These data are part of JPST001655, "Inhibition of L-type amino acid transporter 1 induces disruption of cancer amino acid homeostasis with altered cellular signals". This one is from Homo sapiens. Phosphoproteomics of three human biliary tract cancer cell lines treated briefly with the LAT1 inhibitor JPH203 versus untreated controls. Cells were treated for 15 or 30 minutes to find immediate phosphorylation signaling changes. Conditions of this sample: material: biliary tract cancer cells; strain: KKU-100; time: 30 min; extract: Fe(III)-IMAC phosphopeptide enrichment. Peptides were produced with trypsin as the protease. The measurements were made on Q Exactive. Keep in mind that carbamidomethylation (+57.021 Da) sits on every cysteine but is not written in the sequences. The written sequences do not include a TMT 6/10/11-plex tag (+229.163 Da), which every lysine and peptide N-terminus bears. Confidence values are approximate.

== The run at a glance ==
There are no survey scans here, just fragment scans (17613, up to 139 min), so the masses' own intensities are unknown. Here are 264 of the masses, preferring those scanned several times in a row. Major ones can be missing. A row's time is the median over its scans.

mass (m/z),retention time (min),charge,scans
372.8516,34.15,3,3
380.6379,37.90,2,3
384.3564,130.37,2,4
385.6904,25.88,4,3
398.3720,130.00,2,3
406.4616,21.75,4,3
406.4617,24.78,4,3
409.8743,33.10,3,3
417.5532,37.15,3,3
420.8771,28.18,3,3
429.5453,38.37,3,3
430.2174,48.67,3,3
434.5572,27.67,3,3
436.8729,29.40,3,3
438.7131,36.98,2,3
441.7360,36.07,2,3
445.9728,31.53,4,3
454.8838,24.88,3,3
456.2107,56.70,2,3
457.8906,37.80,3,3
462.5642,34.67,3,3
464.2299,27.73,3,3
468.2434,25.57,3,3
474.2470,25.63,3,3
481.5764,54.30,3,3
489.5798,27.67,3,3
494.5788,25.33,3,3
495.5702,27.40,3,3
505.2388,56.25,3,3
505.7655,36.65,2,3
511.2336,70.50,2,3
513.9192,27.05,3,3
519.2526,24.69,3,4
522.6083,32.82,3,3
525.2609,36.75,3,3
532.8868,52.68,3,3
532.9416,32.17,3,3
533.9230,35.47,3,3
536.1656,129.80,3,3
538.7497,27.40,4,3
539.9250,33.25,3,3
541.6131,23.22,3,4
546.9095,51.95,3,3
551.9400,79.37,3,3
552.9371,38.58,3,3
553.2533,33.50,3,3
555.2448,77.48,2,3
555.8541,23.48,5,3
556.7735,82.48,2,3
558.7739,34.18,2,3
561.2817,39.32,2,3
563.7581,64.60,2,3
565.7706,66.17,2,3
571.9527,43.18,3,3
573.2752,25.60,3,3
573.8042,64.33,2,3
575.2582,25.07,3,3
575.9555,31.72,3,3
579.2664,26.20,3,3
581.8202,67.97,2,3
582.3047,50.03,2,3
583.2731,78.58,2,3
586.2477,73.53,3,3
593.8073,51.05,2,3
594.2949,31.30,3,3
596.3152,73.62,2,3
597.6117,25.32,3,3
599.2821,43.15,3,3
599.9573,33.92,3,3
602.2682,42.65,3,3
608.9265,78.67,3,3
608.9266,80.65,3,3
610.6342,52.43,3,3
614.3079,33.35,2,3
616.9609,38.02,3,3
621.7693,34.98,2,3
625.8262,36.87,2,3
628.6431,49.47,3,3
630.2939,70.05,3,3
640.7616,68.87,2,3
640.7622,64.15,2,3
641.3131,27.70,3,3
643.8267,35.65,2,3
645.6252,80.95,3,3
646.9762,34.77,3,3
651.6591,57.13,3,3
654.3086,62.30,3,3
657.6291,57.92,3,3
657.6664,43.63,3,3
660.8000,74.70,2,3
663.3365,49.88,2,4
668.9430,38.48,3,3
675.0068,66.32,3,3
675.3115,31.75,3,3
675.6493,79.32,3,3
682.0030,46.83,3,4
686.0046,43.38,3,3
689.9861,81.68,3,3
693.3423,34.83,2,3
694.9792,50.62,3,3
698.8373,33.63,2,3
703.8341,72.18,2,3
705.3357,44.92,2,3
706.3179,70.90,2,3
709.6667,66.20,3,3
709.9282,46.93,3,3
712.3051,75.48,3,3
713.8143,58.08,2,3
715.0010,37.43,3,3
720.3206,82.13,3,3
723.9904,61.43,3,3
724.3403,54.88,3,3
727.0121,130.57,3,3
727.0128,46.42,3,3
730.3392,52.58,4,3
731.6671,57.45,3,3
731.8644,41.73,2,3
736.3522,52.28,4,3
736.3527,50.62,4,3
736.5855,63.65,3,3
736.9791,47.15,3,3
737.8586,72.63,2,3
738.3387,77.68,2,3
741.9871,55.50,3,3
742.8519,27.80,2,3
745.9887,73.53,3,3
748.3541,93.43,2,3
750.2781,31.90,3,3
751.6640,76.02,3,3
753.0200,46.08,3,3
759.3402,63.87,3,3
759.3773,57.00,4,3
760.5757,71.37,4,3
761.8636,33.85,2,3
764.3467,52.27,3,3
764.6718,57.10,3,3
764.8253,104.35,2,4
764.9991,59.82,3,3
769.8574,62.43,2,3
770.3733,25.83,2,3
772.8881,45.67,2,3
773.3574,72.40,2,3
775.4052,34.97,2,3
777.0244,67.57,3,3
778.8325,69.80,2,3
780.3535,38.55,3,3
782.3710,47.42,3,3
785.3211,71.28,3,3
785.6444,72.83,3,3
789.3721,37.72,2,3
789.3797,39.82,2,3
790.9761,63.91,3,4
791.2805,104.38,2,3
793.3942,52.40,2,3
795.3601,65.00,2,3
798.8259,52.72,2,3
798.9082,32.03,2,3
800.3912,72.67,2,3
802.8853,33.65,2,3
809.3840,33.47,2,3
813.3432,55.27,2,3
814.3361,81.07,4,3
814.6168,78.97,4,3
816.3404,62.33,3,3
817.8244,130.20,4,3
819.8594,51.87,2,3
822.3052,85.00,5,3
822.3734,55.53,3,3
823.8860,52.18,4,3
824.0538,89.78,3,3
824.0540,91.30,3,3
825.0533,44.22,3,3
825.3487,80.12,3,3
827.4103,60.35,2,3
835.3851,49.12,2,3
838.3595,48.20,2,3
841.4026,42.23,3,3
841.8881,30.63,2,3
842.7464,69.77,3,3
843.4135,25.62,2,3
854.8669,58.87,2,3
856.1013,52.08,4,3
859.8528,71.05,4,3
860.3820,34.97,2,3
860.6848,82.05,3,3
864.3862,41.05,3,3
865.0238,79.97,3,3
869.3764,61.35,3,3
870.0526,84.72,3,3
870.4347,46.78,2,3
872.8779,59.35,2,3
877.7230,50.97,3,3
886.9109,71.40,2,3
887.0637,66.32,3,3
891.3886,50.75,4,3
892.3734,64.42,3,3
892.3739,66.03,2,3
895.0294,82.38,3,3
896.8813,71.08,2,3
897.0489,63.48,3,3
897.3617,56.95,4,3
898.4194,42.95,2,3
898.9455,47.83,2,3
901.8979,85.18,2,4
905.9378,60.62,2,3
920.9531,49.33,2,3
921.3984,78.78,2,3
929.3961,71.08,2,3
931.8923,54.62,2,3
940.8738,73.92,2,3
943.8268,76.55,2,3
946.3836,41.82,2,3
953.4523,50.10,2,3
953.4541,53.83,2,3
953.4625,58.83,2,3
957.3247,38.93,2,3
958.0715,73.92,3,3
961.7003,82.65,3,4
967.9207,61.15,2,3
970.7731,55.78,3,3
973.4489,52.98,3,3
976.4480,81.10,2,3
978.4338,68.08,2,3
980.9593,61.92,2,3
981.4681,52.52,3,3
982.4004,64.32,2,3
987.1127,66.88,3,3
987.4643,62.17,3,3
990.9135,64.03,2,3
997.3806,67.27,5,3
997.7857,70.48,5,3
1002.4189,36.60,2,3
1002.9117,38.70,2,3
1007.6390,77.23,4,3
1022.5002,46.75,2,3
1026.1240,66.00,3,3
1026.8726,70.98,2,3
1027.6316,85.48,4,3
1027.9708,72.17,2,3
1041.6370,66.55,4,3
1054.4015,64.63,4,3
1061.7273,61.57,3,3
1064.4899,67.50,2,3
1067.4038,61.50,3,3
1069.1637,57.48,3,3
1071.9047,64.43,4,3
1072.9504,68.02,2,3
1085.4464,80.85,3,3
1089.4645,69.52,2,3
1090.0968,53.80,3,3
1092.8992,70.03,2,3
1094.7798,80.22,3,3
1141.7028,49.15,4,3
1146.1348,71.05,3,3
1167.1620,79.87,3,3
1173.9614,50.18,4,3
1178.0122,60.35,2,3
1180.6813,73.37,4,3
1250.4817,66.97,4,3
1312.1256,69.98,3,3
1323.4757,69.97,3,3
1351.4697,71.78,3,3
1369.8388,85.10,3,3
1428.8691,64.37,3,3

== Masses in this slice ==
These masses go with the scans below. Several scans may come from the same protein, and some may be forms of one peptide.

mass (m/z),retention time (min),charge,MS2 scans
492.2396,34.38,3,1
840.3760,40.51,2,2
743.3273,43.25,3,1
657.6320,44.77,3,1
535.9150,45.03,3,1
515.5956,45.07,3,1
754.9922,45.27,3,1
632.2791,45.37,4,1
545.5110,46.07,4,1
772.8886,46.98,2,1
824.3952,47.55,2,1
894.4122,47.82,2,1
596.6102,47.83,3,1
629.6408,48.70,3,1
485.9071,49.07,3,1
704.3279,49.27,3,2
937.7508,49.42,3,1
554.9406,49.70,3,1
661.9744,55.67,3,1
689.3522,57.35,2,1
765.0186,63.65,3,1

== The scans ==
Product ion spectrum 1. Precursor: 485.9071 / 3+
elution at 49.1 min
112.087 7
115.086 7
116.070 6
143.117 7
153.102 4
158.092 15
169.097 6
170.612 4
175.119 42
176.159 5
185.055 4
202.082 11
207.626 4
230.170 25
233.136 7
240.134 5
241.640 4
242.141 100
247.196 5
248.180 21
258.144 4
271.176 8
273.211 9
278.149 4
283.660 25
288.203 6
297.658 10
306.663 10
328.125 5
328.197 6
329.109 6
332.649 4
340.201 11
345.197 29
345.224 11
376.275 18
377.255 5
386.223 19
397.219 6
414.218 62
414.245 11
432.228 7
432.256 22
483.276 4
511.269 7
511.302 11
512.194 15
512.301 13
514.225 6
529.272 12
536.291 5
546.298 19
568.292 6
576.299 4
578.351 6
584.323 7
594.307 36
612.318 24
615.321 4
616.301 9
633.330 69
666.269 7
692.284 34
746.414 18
Interpretation: DS[+79.9663]PTLSNSGIR
Estimated confidence: very strong, 99%
Annotation: 112.087 [imm(R-NH3)], 158.092 [y1-NH3], 175.119 [y1], 202.082 [SN internal], 207.626 [y4-H2O 2+], 230.170 [tag ion], 240.134 [SGI-H2O internal], 258.144 [SGI internal], 271.176 [y2-NH3], 288.203 [y2], 328.197 [y3-NH3], 345.197 [b1], 345.224 [y3], 414.218 [b2-H3PO4], 414.245 [y4-H2O], 432.256 [y4], 511.269 [b3-H3PO4], 512.194 [b2], 529.272 [y5-NH3], 546.298 [y5], 612.318 [b4-H3PO4], 615.321 [y6-H2O], 616.301 [y6-NH3], 633.330 [y6], 692.284 [b4-H2O], 746.414 [y7]

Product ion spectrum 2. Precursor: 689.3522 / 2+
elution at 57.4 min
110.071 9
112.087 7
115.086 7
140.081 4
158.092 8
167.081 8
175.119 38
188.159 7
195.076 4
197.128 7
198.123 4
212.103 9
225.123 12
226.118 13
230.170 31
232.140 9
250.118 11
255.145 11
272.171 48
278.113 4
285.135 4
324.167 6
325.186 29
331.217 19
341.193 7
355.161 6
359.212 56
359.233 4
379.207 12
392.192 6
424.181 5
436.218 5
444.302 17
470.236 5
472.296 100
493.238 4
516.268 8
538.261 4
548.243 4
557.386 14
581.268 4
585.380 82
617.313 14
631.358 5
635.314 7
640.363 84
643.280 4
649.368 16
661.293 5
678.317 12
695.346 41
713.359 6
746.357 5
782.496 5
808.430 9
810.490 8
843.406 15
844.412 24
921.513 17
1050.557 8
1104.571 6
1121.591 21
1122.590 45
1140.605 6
Interpretation: ELIPQES[+79.9663]PR
Estimated confidence: very strong, 99%
Annotation: 112.087 [imm(R-NH3)], 158.092 [y1-NH3], 175.119 [y1], 198.123 [PQ-CO internal], 226.118 [PQ internal], 230.170 [tag ion], 255.145 [y2-NH3], 272.171 [y2], 331.217 [a1], 341.193 [y3-H3PO4], 355.161 [PQE internal], 359.212 [b1], 444.302 [a2], 470.236 [y4-H3PO4], 472.296 [b2], 557.386 [a3], 585.380 [b3], 640.363 [parent-H3PO4 2+], 695.346 [y6-H3PO4], 782.496 [a5], 808.430 [y7-H3PO4], 810.490 [b5]

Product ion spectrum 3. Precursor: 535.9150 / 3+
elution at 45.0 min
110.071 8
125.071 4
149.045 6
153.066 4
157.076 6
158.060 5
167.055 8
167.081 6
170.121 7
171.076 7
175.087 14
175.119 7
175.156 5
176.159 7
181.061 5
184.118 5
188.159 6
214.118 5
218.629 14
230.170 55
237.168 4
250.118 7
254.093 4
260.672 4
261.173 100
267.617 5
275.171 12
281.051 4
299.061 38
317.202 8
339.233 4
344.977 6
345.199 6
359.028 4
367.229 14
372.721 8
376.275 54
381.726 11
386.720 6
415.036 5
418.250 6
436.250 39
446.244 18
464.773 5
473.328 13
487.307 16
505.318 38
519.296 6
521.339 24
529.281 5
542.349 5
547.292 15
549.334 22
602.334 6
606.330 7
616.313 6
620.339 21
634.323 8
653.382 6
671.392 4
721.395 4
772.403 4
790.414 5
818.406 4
Interpretation: HS[+79.9663]LAS[+79.9663]TDEK
Estimated confidence: strong, 90%
Competing matches: HS[+79.9663]LAST[+79.9663]DEK [very weak, 5%]
Localization is not certain.
Annotation (best match): 110.071 [imm(H)], 184.118 [b1 2+], 218.629 [b2-H3PO4 2+], 230.170 [tag ion], 267.617 [b2 2+], 275.171 [b3-H3PO4 2+], 339.233 [a1], 367.229 [b1], 376.275 [y1], 436.250 [b2-H3PO4], 487.307 [y2-H2O], 505.318 [y2], 549.334 [b3-H3PO4], 602.334 [y3-H2O], 620.339 [y3], 721.395 [y4], 790.414 [y5-H3PO4]

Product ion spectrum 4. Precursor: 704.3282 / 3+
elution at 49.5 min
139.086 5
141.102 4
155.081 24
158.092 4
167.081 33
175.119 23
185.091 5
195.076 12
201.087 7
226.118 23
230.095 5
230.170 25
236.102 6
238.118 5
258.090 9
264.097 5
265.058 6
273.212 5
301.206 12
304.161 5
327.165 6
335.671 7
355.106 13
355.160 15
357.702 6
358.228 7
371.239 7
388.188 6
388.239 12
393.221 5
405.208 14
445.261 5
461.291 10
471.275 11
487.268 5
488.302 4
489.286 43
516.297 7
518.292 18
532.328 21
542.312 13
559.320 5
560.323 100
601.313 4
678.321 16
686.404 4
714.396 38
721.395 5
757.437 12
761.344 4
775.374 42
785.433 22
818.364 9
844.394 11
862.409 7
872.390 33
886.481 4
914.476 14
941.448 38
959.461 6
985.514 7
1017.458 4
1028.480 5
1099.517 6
Interpretation: ASTAPGAEAS[+79.9663]PSPCITER
Estimated confidence: moderate, 65%
Competing matches: ASTAPGAEASPS[+79.9663]PCITER [very weak, 35%]
Localization is not certain.
Annotation (best match): 155.081 [PG internal], 158.092 [y1-NH3], 167.081 [PS-H2O internal], 175.119 [y1], 185.091 [PS internal], 201.087 [AE internal], 226.118 [APG internal], 230.095 [PC-CO internal], 230.170 [tag ion], 258.090 [PC internal], 265.058 [S[+79.9663]P internal], 273.212 [a1], 301.206 [b1], 304.161 [y2], 327.165 [TAPG internal], 355.160 [PGAE internal], 388.188 [y6 2+], 388.239 [b2], 405.208 [y3], 461.291 [a3], 471.275 [b3-H2O], 489.286 [b3], 518.292 [y4], 532.328 [a4], 542.312 [b4-H2O], 560.323 [b4], 678.321 [y5], 686.404 [a6], 714.396 [b6], 757.437 [a7], 775.374 [y6], 785.433 [b7], 844.394 [y7-H2O], 862.409 [y7], 886.481 [a8], 914.476 [b8], 941.448 [y8-H2O], 959.461 [y8], 985.514 [b9], 1028.480 [y9-H3PO4], 1099.517 [y10-H3PO4]

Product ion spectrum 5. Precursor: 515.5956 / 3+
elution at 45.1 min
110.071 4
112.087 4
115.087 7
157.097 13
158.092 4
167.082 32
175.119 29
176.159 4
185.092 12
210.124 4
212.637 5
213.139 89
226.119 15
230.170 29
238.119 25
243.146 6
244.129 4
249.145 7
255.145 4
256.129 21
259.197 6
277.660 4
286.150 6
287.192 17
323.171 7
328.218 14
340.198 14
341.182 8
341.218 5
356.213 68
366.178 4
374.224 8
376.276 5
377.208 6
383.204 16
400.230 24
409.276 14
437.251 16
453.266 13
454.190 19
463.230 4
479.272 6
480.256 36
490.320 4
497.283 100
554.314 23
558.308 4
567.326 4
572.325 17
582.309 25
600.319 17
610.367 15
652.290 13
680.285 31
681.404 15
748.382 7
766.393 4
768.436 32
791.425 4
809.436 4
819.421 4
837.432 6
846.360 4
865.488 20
Interpretation: GS[+79.9663]PEPSALPPQR
Estimated confidence: very strong, 99%
Annotation: 112.087 [imm(R-NH3)], 157.097 [PS-CO internal], 158.092 [y1-NH3], 167.082 [PS-H2O internal], 175.119 [y1], 185.092 [PS internal], 226.119 [PQ internal], 230.170 [tag ion], 238.119 [PSA-H2O internal], 249.145 [y4 2+], 256.129 [PSA internal], 259.197 [a1], 286.150 [y2-NH3], 287.192 [b1], 323.171 [PPQ internal], 356.213 [b2-H3PO4], 383.204 [y3-NH3], 400.230 [y3], 453.266 [b3-H3PO4], 454.190 [b2], 479.272 [y4-H2O], 480.256 [y4-NH3], 497.283 [y4], 582.309 [b4-H3PO4], 610.367 [y5], 652.290 [a4], 680.285 [b4], 681.404 [y6], 766.393 [b6-H3PO4], 768.436 [y7], 837.432 [b7-H3PO4], 846.360 [b6-H2O], 865.488 [y8]

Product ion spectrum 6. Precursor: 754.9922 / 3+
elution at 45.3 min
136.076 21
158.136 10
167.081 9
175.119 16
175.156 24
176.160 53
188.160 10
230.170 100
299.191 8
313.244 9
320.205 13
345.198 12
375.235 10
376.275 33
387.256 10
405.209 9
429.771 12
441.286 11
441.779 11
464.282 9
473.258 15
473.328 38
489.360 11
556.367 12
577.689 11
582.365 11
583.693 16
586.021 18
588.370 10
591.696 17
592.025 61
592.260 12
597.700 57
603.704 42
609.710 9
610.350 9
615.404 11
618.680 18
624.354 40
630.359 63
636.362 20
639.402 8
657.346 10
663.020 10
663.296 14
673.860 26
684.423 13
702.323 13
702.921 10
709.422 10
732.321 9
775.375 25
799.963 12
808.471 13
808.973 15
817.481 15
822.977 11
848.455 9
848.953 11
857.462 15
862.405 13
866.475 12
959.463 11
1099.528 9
Interpretation: N[+0.9840]CS[+79.9663]ASTSQASPSPCITER
Estimated confidence: weak, 45%
Annotation: 175.119 [y1], 230.170 [tag ion], 345.198 [b1], 405.209 [y3], 732.321 [b5-H3PO4], 775.375 [y6], 862.405 [y7], 959.463 [y8], 1099.528 [y10-H2O]

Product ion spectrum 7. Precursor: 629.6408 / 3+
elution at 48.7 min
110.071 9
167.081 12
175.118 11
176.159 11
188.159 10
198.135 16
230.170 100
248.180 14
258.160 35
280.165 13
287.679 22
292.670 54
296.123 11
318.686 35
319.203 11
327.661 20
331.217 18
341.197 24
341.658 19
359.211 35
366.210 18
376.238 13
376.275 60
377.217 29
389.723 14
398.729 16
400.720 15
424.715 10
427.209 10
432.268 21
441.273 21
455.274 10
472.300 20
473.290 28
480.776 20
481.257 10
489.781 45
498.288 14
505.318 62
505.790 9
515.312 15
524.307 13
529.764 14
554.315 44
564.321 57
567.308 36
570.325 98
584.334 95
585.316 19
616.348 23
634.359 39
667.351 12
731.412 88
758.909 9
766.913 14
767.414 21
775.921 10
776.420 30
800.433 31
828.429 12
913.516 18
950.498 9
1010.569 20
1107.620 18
Interpretation: ERS[+79.9663]PPLS[+79.9663]PEEK
Estimated confidence: very strong, 99%
Annotation: 230.170 [tag ion], 258.160 [b2 2+], 292.670 [b3-H3PO4 2+], 331.217 [a1], 341.197 [b4-H3PO4 2+], 341.658 [b3 2+], 359.211 [b1], 366.210 [y4 2+], 376.275 [y1], 389.723 [b5-H3PO4 2+], 400.720 [y5-H3PO4 2+], 498.288 [b2-NH3], 505.318 [y2], 505.790 [y7-H3PO4 2+], 515.312 [b2], 529.764 [b7-H3PO4 2+], 554.315 [y8-H3PO4 2+], 584.334 [b3-H3PO4], 616.348 [y3-H2O], 634.359 [y3], 731.412 [y4], 800.433 [y5-H3PO4], 913.516 [y6-H3PO4], 1010.569 [y7-H3PO4], 1107.620 [y8-H3PO4]

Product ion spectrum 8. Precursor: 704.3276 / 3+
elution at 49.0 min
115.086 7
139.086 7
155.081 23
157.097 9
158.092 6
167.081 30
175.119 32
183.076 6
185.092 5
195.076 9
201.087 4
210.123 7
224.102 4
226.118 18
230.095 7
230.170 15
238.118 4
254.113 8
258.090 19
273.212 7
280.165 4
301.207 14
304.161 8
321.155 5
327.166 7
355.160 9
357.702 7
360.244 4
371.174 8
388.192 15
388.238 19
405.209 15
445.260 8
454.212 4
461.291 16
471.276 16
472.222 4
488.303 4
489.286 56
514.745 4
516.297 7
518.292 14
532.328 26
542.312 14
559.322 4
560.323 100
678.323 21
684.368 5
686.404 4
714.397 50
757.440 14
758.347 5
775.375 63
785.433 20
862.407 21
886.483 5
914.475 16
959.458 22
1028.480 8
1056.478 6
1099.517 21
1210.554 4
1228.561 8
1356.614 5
Interpretation: ASTAPGAEAS[+79.9663]PSPCITER
Estimated confidence: very strong, 99%
Annotation: 155.081 [PG internal], 157.097 [PS-CO internal], 158.092 [y1-NH3], 167.081 [PS-H2O internal], 175.119 [y1], 183.076 [AE-H2O internal], 185.092 [PS internal], 201.087 [AE internal], 226.118 [APG internal], 230.095 [PC-CO internal], 230.170 [tag ion], 258.090 [PC internal], 273.212 [a1], 301.207 [b1], 304.161 [y2], 327.166 [TAPG internal], 355.160 [PGAE internal], 360.244 [a2], 371.174 [PCI internal], 388.192 [y6 2+], 388.238 [b2], 405.209 [y3], 461.291 [a3], 471.276 [b3-H2O], 472.222 [PCIT internal], 489.286 [b3], 514.745 [y9-H3PO4 2+], 518.292 [y4], 532.328 [a4], 542.312 [b4-H2O], 560.323 [b4], 678.323 [y5], 686.404 [a6], 714.397 [b6], 757.440 [a7], 758.347 [y6-NH3], 775.375 [y6], 785.433 [b7], 862.407 [y7], 886.483 [a8], 914.475 [b8], 959.458 [y8], 1028.480 [y9-H3PO4], 1099.517 [y10-H3PO4], 1228.561 [y11-H3PO4], 1356.614 [y13-H3PO4]

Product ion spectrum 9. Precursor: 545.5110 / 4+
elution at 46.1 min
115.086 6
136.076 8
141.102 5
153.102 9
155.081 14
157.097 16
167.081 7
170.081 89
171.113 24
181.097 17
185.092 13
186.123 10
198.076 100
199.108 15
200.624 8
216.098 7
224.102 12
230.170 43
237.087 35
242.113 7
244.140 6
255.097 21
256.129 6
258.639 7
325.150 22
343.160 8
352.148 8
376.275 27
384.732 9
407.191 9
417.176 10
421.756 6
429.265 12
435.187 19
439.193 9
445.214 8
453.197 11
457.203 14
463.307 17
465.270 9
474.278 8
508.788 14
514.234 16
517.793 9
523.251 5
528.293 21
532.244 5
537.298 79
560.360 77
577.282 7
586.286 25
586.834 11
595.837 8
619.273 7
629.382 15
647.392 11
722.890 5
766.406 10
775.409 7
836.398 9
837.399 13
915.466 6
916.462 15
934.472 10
Interpretation: not identified

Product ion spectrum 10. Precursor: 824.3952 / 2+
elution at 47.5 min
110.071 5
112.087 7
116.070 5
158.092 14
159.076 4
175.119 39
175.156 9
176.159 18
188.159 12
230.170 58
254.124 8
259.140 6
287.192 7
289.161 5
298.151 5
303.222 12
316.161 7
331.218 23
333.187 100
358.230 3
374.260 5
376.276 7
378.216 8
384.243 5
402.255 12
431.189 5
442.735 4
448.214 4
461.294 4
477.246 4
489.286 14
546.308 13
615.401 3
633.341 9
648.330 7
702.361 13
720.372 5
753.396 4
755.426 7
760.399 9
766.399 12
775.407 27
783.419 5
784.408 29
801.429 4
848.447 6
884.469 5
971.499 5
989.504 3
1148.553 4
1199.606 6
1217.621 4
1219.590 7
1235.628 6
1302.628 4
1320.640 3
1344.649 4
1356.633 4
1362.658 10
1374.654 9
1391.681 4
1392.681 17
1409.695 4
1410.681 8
Interpretation: TASGSS[+79.9663]VTSLDGTR
Estimated confidence: moderate, 75%
Competing matches: TASGSSVT[+79.9663]SLDGTR [very weak, 20%]
Localization is not certain.
Annotation (best match): 112.087 [imm(R-NH3)], 158.092 [y1-NH3], 159.076 [AS internal], 175.119 [y1], 230.170 [tag ion], 259.140 [y2-NH3], 303.222 [a1], 316.161 [y3-NH3], 331.218 [b1], 333.187 [y3], 374.260 [a2], 384.243 [b2-H2O], 402.255 [b2], 431.189 [y4-NH3], 448.214 [y4], 461.294 [a3], 489.286 [b3], 546.308 [b4], 633.341 [b5], 648.330 [y6], 702.361 [b6-H3PO4], 775.407 [parent-H3PO4 2+], 801.429 [b7-H3PO4], 848.447 [y8], 989.504 [b9-H3PO4], 1148.553 [y12-H3PO4], 1217.621 [b11-H3PO4], 1219.590 [y13-H3PO4]

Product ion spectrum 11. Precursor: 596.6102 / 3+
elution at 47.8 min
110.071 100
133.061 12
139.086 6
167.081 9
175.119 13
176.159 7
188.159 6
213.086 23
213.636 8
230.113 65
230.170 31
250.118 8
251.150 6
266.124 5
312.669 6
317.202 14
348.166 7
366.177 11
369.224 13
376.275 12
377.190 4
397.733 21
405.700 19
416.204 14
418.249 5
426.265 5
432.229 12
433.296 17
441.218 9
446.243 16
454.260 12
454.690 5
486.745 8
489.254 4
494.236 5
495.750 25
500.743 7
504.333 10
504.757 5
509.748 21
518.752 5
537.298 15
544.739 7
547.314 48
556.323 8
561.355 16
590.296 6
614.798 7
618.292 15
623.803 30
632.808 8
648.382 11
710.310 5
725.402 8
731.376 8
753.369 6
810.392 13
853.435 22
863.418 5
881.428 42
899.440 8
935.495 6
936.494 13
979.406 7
Interpretation: SHT[+79.9663]SEGAHLDITPN
Estimated confidence: moderate, 75%
Competing matches: SHTS[+79.9663]EGAHLDITPN [very weak, 25%]
Localization is not certain.
Annotation (best match): 110.071 [imm(H)], 133.061 [y1], 213.086 [y2-NH3], 230.113 [y2], 230.170 [tag ion], 251.150 [HL internal], 266.124 [GAH internal], 312.669 [b4-H3PO4 2+], 317.202 [b1], 366.177 [HLD internal], 377.190 [b5-H3PO4 2+], 405.700 [b6-H3PO4 2+], 426.265 [a2], 441.218 [b7-H3PO4 2+], 454.260 [b2], 454.690 [b6 2+], 509.748 [b8-H3PO4 2+], 537.298 [b3-H3PO4], 623.803 [b10-H3PO4 2+], 753.369 [b5-H3PO4], 810.392 [b6-H3PO4], 863.418 [y8-NH3], 881.428 [b7-H3PO4], 979.406 [b7]

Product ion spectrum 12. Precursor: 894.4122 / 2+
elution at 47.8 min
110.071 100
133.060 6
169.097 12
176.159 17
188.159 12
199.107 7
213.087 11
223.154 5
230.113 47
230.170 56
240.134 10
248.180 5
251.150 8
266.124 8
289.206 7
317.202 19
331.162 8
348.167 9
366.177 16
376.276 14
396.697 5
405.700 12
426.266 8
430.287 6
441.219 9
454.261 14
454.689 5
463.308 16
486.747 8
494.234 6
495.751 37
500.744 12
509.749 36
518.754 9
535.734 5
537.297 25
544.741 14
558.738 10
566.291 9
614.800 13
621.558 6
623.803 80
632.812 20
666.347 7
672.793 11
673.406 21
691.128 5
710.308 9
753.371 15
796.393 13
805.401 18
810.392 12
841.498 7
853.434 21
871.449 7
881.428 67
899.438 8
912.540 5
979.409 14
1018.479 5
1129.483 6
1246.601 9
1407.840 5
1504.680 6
Interpretation: SHT[+79.9663]SEGAHLDITPN
Estimated confidence: moderate, 70%
Competing matches: SHTS[+79.9663]EGAHLDITPN [very weak, 25%]
Localization is not certain.
Annotation (best match): 110.071 [imm(H)], 133.060 [y1], 199.107 [TP internal], 213.087 [y2-NH3], 223.154 [HL-CO internal], 230.113 [y2], 230.170 [tag ion], 251.150 [HL internal], 266.124 [GAH internal], 289.206 [a1], 317.202 [b1], 331.162 [y3], 366.177 [HLD internal], 396.697 [y7-NH3 2+], 426.266 [a2], 441.219 [b7-H3PO4 2+], 454.261 [b2], 509.749 [b8-H3PO4 2+], 537.297 [b3-H3PO4], 558.738 [b8 2+], 566.291 [b9-H3PO4 2+], 623.803 [b10-H3PO4 2+], 672.793 [b10 2+], 753.371 [b5-H3PO4], 810.392 [b6-H3PO4], 881.428 [b7-H3PO4], 979.409 [b7], 1246.601 [b10-H3PO4]

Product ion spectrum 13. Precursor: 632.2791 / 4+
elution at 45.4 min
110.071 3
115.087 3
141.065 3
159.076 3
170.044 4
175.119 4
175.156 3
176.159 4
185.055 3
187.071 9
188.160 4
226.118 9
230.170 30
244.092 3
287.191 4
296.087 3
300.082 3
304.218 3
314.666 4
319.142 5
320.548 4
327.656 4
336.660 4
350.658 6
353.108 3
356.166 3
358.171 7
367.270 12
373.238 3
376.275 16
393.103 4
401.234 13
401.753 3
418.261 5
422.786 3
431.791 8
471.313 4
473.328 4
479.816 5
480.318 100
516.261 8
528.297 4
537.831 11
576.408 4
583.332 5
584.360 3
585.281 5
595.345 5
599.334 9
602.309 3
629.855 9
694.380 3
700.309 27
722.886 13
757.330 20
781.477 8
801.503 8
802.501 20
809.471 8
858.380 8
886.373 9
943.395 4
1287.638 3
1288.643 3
Interpretation: GNDS[+79.9663]DGEGES[+79.9663]DDPEKK
Estimated confidence: very strong, 99%
Annotation: 159.076 [GE-CO internal], 187.071 [GE internal], 230.170 [tag ion], 244.092 [GEG internal], 287.191 [b1], 320.548 [y4 3+], 367.270 [y2 2+], 373.238 [a2], 376.275 [y1], 401.234 [b2], 422.786 [y3-H2O 2+], 431.791 [y3 2+], 471.313 [y4-H2O 2+], 480.318 [y4 2+], 516.261 [b3], 537.831 [y5 2+], 584.360 [PEK internal], 585.281 [b4-H3PO4], 595.345 [y6 2+], 629.855 [y7-H3PO4 2+], 694.380 [y8-H3PO4 2+], 700.309 [b5-H3PO4], 722.886 [y9-H3PO4 2+], 757.330 [b6-H3PO4], 886.373 [b7-H3PO4], 943.395 [b8-H3PO4]

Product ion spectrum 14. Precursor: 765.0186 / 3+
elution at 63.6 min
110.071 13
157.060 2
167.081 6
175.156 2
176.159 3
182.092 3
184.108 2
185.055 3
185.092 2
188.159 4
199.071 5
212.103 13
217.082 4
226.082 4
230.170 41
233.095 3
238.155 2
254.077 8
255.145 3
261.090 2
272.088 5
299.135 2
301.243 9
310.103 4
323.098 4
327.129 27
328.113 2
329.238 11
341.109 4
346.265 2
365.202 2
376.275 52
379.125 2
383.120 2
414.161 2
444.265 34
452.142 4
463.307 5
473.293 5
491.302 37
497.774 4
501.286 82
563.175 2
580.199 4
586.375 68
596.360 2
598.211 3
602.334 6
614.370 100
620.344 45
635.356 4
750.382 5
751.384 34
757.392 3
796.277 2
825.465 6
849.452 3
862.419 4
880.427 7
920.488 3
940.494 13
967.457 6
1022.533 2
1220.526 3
Interpretation: SEES[+79.9663]LTS[+79.9663]LHAVDGDSK
Estimated confidence: weak, 40%
Competing matches: SEES[+79.9663]LT[+79.9663]SLHAVDGDSK [very weak, 20%]; S[+79.9663]EESLTS[+79.9663]LHAVDGDSK [very weak, 10%]; SEESLT[+79.9663]S[+79.9663]LHAVDGDSK [very weak, 10%]
Localization is not certain.
Annotation (best match): 110.071 [imm(H)], 230.170 [tag ion], 376.275 [y1], 463.307 [y2], 635.356 [y4], 750.382 [y5], 757.392 [b5-H3PO4], 849.452 [y6], 920.488 [y7]

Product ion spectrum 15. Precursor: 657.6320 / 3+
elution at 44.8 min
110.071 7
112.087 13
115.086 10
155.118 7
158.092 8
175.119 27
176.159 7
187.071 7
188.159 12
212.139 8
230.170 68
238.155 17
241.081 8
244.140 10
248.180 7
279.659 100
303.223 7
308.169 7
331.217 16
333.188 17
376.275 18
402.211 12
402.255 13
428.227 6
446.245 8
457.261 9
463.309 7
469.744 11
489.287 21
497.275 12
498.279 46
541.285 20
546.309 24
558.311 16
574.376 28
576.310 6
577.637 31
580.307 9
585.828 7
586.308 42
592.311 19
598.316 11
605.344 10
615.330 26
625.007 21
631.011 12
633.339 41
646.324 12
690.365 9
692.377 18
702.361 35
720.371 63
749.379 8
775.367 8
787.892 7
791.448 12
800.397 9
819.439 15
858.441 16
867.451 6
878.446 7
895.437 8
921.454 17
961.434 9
Interpretation: TASGSSVTS[+79.9663]LDGTRS[+79.9663]R
Estimated confidence: weak, 55%
Competing matches: TASGSSVT[+79.9663]SLDGTRS[+79.9663]R [very weak, 30%]; TASGSSVTS[+79.9663]LDGT[+79.9663]RSR [very weak, 10%]; TASGSSVT[+79.9663]SLDGT[+79.9663]RSR [very weak, 5%]
Localization is not certain.
Annotation (best match): 112.087 [imm(R-NH3)], 158.092 [y1-NH3], 175.119 [y1], 230.170 [tag ion], 244.140 [y2-H3PO4], 279.659 [y5-H3PO4 2+], 303.223 [a1], 331.217 [b1], 402.255 [b2], 489.287 [b3], 546.309 [b4], 558.311 [y5-H3PO4], 605.344 [a5], 615.330 [b5-H2O], 633.339 [b5], 692.377 [a6], 702.361 [b6-H2O], 720.371 [b6], 791.448 [a7], 819.439 [b7]

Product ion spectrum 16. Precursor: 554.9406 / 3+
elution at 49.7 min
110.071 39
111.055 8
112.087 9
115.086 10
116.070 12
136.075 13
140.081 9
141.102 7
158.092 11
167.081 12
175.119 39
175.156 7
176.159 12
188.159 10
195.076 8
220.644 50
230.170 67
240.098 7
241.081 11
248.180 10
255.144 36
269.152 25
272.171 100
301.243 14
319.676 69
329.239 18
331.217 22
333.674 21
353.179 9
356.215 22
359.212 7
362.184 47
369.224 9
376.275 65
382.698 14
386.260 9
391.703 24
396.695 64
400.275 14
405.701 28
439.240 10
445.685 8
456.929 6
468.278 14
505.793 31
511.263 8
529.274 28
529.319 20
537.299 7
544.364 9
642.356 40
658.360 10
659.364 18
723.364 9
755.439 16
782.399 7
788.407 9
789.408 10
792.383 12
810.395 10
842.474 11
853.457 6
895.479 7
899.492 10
Interpretation: THS[+79.9663]EGSLLQEPR
Estimated confidence: very strong, 99%
Annotation: 110.071 [imm(H)], 112.087 [imm(R-NH3)], 158.092 [y1-NH3], 175.119 [y1], 230.170 [tag ion], 255.144 [y2-NH3], 269.152 [b3-H3PO4 2+], 272.171 [y2], 331.217 [b1], 333.674 [b4-H3PO4 2+], 362.184 [b5-H3PO4 2+], 405.701 [b6-H3PO4 2+], 445.685 [b6-H2O 2+], 468.278 [b2], 511.263 [y4-H2O], 529.274 [y4], 537.299 [b3-H3PO4], 642.356 [y5], 723.364 [b5-H3PO4], 755.439 [y6], 810.395 [b6-H3PO4], 842.474 [y7], 899.492 [y8]

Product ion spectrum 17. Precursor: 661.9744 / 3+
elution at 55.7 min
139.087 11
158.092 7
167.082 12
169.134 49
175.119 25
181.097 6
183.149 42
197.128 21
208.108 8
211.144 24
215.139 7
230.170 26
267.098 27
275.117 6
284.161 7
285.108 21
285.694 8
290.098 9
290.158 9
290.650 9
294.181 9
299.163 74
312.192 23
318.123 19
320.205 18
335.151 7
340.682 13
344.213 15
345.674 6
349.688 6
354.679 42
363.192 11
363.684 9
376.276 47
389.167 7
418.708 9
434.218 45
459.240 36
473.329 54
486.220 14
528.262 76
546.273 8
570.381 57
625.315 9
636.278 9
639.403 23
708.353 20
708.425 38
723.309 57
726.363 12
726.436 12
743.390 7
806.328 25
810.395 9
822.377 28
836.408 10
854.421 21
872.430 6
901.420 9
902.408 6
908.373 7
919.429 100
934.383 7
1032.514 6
Interpretation: NDS[+79.9663]PTQIPVSSDVCR
Estimated confidence: strong, 90%
Competing matches: NDSPT[+79.9663]QIPVSSDVCR [very weak, 5%]
Localization is not certain.
Annotation (best match): 158.092 [y1-NH3], 175.119 [y1], 230.170 [tag ion], 284.161 [PVS internal], 290.098 [SSD internal], 318.123 [y2-NH3], 335.151 [y2], 344.213 [b1], 389.167 [VSSD internal], 434.218 [y3], 459.240 [b2], 486.220 [PVSSD internal], 528.262 [b3-H3PO4], 625.315 [b4-H3PO4], 636.278 [y5], 723.309 [y6], 726.363 [b5-H3PO4], 806.328 [b5-H2O], 822.377 [y7], 854.421 [b6-H3PO4], 901.420 [y8-H2O], 902.408 [y8-NH3], 919.429 [y8], 934.383 [b6-H2O], 1032.514 [y9]

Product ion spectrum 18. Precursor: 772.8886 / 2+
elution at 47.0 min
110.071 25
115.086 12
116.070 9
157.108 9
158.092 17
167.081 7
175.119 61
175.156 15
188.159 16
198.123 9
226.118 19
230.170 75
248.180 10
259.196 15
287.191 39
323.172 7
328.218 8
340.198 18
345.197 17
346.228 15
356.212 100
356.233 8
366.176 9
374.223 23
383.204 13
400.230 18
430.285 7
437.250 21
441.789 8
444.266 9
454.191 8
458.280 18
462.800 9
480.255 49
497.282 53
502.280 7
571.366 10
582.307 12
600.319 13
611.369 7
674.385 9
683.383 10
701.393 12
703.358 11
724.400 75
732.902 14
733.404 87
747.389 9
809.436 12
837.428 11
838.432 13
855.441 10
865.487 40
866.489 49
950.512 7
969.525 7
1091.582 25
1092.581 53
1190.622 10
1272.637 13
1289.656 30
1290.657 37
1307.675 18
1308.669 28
Same neutral mass as scan 5, at another charge, but 2 min later. The peaks in common include that scan's b1, b2, y1, y3, y4 and y8.
Interpretation: GS[+79.9663]PEPSALPPQR
Estimated confidence: very strong, 99%
Annotation: 157.108 [y1-H2O], 158.092 [y1-NH3], 175.119 [y1], 230.170 [tag ion], 259.196 [a1], 287.191 [b1], 323.172 [PPQ internal], 356.212 [b2-H3PO4], 383.204 [y3-NH3], 400.230 [y3], 454.191 [b2], 480.255 [y4-NH3], 497.282 [y4], 582.307 [b4-H3PO4], 837.428 [b7-H3PO4], 865.487 [y8], 950.512 [b8-H3PO4], 1091.582 [y10]

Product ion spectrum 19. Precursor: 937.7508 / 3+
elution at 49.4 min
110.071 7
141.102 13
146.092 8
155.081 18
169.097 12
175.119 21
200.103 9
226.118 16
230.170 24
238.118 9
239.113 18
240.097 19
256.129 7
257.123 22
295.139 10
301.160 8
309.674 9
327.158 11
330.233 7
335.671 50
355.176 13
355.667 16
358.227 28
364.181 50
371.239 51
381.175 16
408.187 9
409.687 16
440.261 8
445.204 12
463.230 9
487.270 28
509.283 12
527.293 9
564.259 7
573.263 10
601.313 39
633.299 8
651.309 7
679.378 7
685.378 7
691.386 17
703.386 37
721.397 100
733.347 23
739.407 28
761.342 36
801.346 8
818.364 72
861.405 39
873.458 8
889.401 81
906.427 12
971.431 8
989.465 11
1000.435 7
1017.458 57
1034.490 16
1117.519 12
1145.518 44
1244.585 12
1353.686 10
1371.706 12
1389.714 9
Interpretation: QENCGAQQVPAGPGTST[+79.9663]PPSS[+79.9663]PVR
Estimated confidence: moderate, 75%
Competing matches: QENCGAQQVPAGPGTS[+79.9663]TPPSS[+79.9663]PVR [very weak, 10%]; QENCGAQQVPAGPGT[+79.9663]STPPSS[+79.9663]PVR [very weak, 10%]
Localization is not certain.
Annotation (best match): 141.102 [PA-CO internal], 155.081 [GP internal], 169.097 [PA internal], 175.119 [y1], 200.103 [AQ internal], 226.118 [PAG internal], 230.170 [tag ion], 238.118 [PGT-H2O internal], 256.129 [PGT internal], 257.123 [QQ internal], 330.233 [a1], 358.227 [b1], 371.239 [y3], 440.261 [y4-H3PO4], 487.270 [b2], 527.293 [y5-H3PO4], 601.313 [b3], 721.397 [y7-H3PO4], 733.347 [a4], 761.342 [b4], 818.364 [b5], 861.405 [a6], 889.401 [b6], 989.465 [a7], 1000.435 [b7-NH3], 1017.458 [b7], 1117.519 [a8], 1145.518 [b8], 1244.585 [b9]

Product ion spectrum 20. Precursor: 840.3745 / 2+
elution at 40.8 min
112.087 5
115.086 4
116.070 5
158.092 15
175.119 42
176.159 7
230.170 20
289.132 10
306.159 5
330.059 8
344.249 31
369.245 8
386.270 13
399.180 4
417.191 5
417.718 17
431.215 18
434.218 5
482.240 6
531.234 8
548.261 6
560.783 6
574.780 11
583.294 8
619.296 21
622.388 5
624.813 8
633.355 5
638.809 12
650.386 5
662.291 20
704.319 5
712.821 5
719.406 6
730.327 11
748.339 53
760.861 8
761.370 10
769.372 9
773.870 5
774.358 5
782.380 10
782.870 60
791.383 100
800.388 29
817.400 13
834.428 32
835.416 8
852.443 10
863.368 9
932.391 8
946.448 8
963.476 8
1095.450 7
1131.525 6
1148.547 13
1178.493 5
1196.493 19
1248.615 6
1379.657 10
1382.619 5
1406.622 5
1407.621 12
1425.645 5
Interpretation: RTYS[+79.9663]DEANQMR
Estimated confidence: very strong, 99%
Annotation: 112.087 [imm(R-NH3)], 158.092 [y1-NH3], 175.119 [y1], 230.170 [tag ion], 289.132 [y2-NH3], 306.159 [y2], 386.270 [b1], 417.191 [y3-NH3], 417.718 [b5-H3PO4 2+], 434.218 [y3], 482.240 [b6-H3PO4 2+], 531.234 [b6 2+], 548.261 [y4], 574.780 [b8-H3PO4 2+], 619.296 [y5], 622.388 [a3], 633.355 [b3-NH3], 638.809 [b9-H3PO4 2+], 650.386 [b3], 704.319 [b10-H3PO4 2+], 719.406 [b4-H3PO4], 730.327 [y6-H2O], 748.339 [y6], 791.383 [parent-H3PO4 2+], 834.428 [b5-H3PO4], 863.368 [y7], 932.391 [b5], 963.476 [b6-H3PO4], 1095.450 [y9-H3PO4], 1148.547 [b8-H3PO4], 1196.493 [y10-H3PO4]

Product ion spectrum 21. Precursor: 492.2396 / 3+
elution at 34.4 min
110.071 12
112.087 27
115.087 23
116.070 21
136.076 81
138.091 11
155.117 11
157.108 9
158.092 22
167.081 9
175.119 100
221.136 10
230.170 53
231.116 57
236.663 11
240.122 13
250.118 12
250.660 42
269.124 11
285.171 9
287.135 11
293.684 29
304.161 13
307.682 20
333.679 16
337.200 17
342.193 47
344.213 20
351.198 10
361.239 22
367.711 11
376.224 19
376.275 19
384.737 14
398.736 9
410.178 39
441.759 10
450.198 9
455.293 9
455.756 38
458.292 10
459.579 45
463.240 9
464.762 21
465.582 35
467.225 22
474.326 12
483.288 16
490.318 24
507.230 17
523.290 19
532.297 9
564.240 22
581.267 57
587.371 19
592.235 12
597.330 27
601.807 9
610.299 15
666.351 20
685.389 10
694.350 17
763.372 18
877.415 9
Interpretation: NRNS[+79.9663]INYER
Estimated confidence: very strong, 99%
Annotation: 112.087 [imm(R-NH3)], 136.076 [imm(Y)], 157.108 [y1-H2O], 158.092 [y1-NH3], 175.119 [y1], 230.170 [tag ion], 250.660 [b2 2+], 287.135 [y2-NH3], 304.161 [y2], 307.682 [b3 2+], 342.193 [b4-H3PO4 2+], 344.213 [b1], 398.736 [b5-H3PO4 2+], 450.198 [y3-NH3], 455.756 [b6-H3PO4 2+], 459.579 [parent-H3PO4 3+], 467.225 [y3], 483.288 [b2-NH3], 564.240 [y4-NH3], 581.267 [y4], 597.330 [b3-NH3], 601.807 [b8-H3PO4 2+], 694.350 [y5], 763.372 [y6-H3PO4], 877.415 [b5-NH3]

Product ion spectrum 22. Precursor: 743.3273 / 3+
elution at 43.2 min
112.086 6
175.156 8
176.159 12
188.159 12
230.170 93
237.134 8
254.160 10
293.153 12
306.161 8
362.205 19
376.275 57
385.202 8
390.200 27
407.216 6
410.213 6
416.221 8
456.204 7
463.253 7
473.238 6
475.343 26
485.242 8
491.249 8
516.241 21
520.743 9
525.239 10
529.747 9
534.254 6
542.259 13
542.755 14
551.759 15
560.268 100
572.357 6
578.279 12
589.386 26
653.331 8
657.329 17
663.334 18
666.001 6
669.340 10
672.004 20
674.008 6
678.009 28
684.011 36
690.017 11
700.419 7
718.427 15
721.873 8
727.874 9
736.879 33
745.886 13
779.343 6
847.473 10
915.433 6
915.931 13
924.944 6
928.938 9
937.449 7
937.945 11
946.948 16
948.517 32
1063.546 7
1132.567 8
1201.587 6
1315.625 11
Interpretation: CTS[+79.9663]PRSS[+79.9663]DTEENVK
Estimated confidence: weak, 60%
Competing matches: CTS[+79.9663]PRS[+79.9663]SDTEENVK [very weak, 25%]; CTS[+79.9663]PRSSDT[+79.9663]EENVK [very weak, 5%]
Localization is not certain.
Annotation (best match): 112.086 [imm(R-NH3)], 230.170 [tag ion], 254.160 [PR internal], 362.205 [a1], 376.275 [y1], 390.200 [b1], 407.216 [b5-H3PO4 2+], 456.204 [b5 2+], 463.253 [a2], 473.238 [b2-H2O], 475.343 [y2], 491.249 [b2], 560.268 [b3-H3PO4], 572.357 [y3-NH3], 589.386 [y3], 700.419 [y4-H2O], 718.427 [y4], 736.879 [y11-H3PO4 2+], 847.473 [y5], 948.517 [y6], 1063.546 [y7], 1132.567 [y8-H3PO4]

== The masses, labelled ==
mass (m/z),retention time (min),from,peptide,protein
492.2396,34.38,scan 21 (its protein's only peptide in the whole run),NRNS[+79.9663]INYER,BMPR2 (rests on one peptide)
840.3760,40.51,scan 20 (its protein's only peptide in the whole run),RTYS[+79.9663]DEANQMR,RAB11FIP5 (rests on one peptide)
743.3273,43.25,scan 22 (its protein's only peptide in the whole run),CTS[+79.9663]PRSS[+79.9663]DTEENVK (site uncertain),MYC (rests on one peptide)
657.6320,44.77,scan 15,TASGSSVTS[+79.9663]LDGTRS[+79.9663]R (site uncertain),NDRG1
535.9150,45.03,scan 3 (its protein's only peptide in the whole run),HS[+79.9663]LAS[+79.9663]TDEK (site uncertain),LRP1 (rests on one peptide)
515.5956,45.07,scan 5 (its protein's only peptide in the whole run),GS[+79.9663]PEPSALPPQR,PITPNM1 (rests on one peptide)
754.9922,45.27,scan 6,N[+0.9840]CS[+79.9663]ASTSQASPSPCITER (only a guess),"a variant or close relative of ARL6IP4, if the peptide is right"
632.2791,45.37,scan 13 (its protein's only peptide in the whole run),GNDS[+79.9663]DGEGES[+79.9663]DDPEKK,VPS4B (rests on one peptide)
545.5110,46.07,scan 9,unlabelled,-
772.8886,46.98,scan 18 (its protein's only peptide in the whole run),GS[+79.9663]PEPSALPPQR,PITPNM1 (rests on one peptide)
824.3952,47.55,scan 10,TASGSS[+79.9663]VTSLDGTR (site uncertain),NDRG1
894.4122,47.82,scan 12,SHT[+79.9663]SEGAHLDITPN (site uncertain),NDRG1
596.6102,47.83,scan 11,SHT[+79.9663]SEGAHLDITPN (site uncertain),NDRG1
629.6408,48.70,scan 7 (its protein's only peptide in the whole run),ERS[+79.9663]PPLS[+79.9663]PEEK,AHI1 (rests on one peptide)
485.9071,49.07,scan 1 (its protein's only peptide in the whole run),DS[+79.9663]PTLSNSGIR,ATP13A1 (rests on one peptide)
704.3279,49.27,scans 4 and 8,ASTAPGAEAS[+79.9663]PSPCITER,ARL6IP4 (or a close relative)
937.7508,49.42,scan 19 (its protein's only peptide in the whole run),QENCGAQQVPAGPGTST[+79.9663]PPSS[+79.9663]PVR (site uncertain),DUS3L (rests on one peptide)
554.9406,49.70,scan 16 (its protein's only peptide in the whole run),THS[+79.9663]EGSLLQEPR,RGS3 (rests on one peptide)
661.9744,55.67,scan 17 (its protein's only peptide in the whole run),NDS[+79.9663]PTQIPVSSDVCR (site uncertain),TBC1D15 (rests on one peptide)
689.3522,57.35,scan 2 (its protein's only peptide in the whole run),ELIPQES[+79.9663]PR,ESS2 (rests on one peptide)
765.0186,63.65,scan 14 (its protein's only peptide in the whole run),SEES[+79.9663]LTS[+79.9663]LHAVDGDSK (only a guess),"ARHGAP32, if the peptide is right (rests on one peptide)"

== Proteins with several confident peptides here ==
- Scans 10, 11, 12 and 15: 3 peptides of Protein NDRG1 (NDRG1, Q92597). These scans cover residues 328-343 and 364-377 of its 394 residues.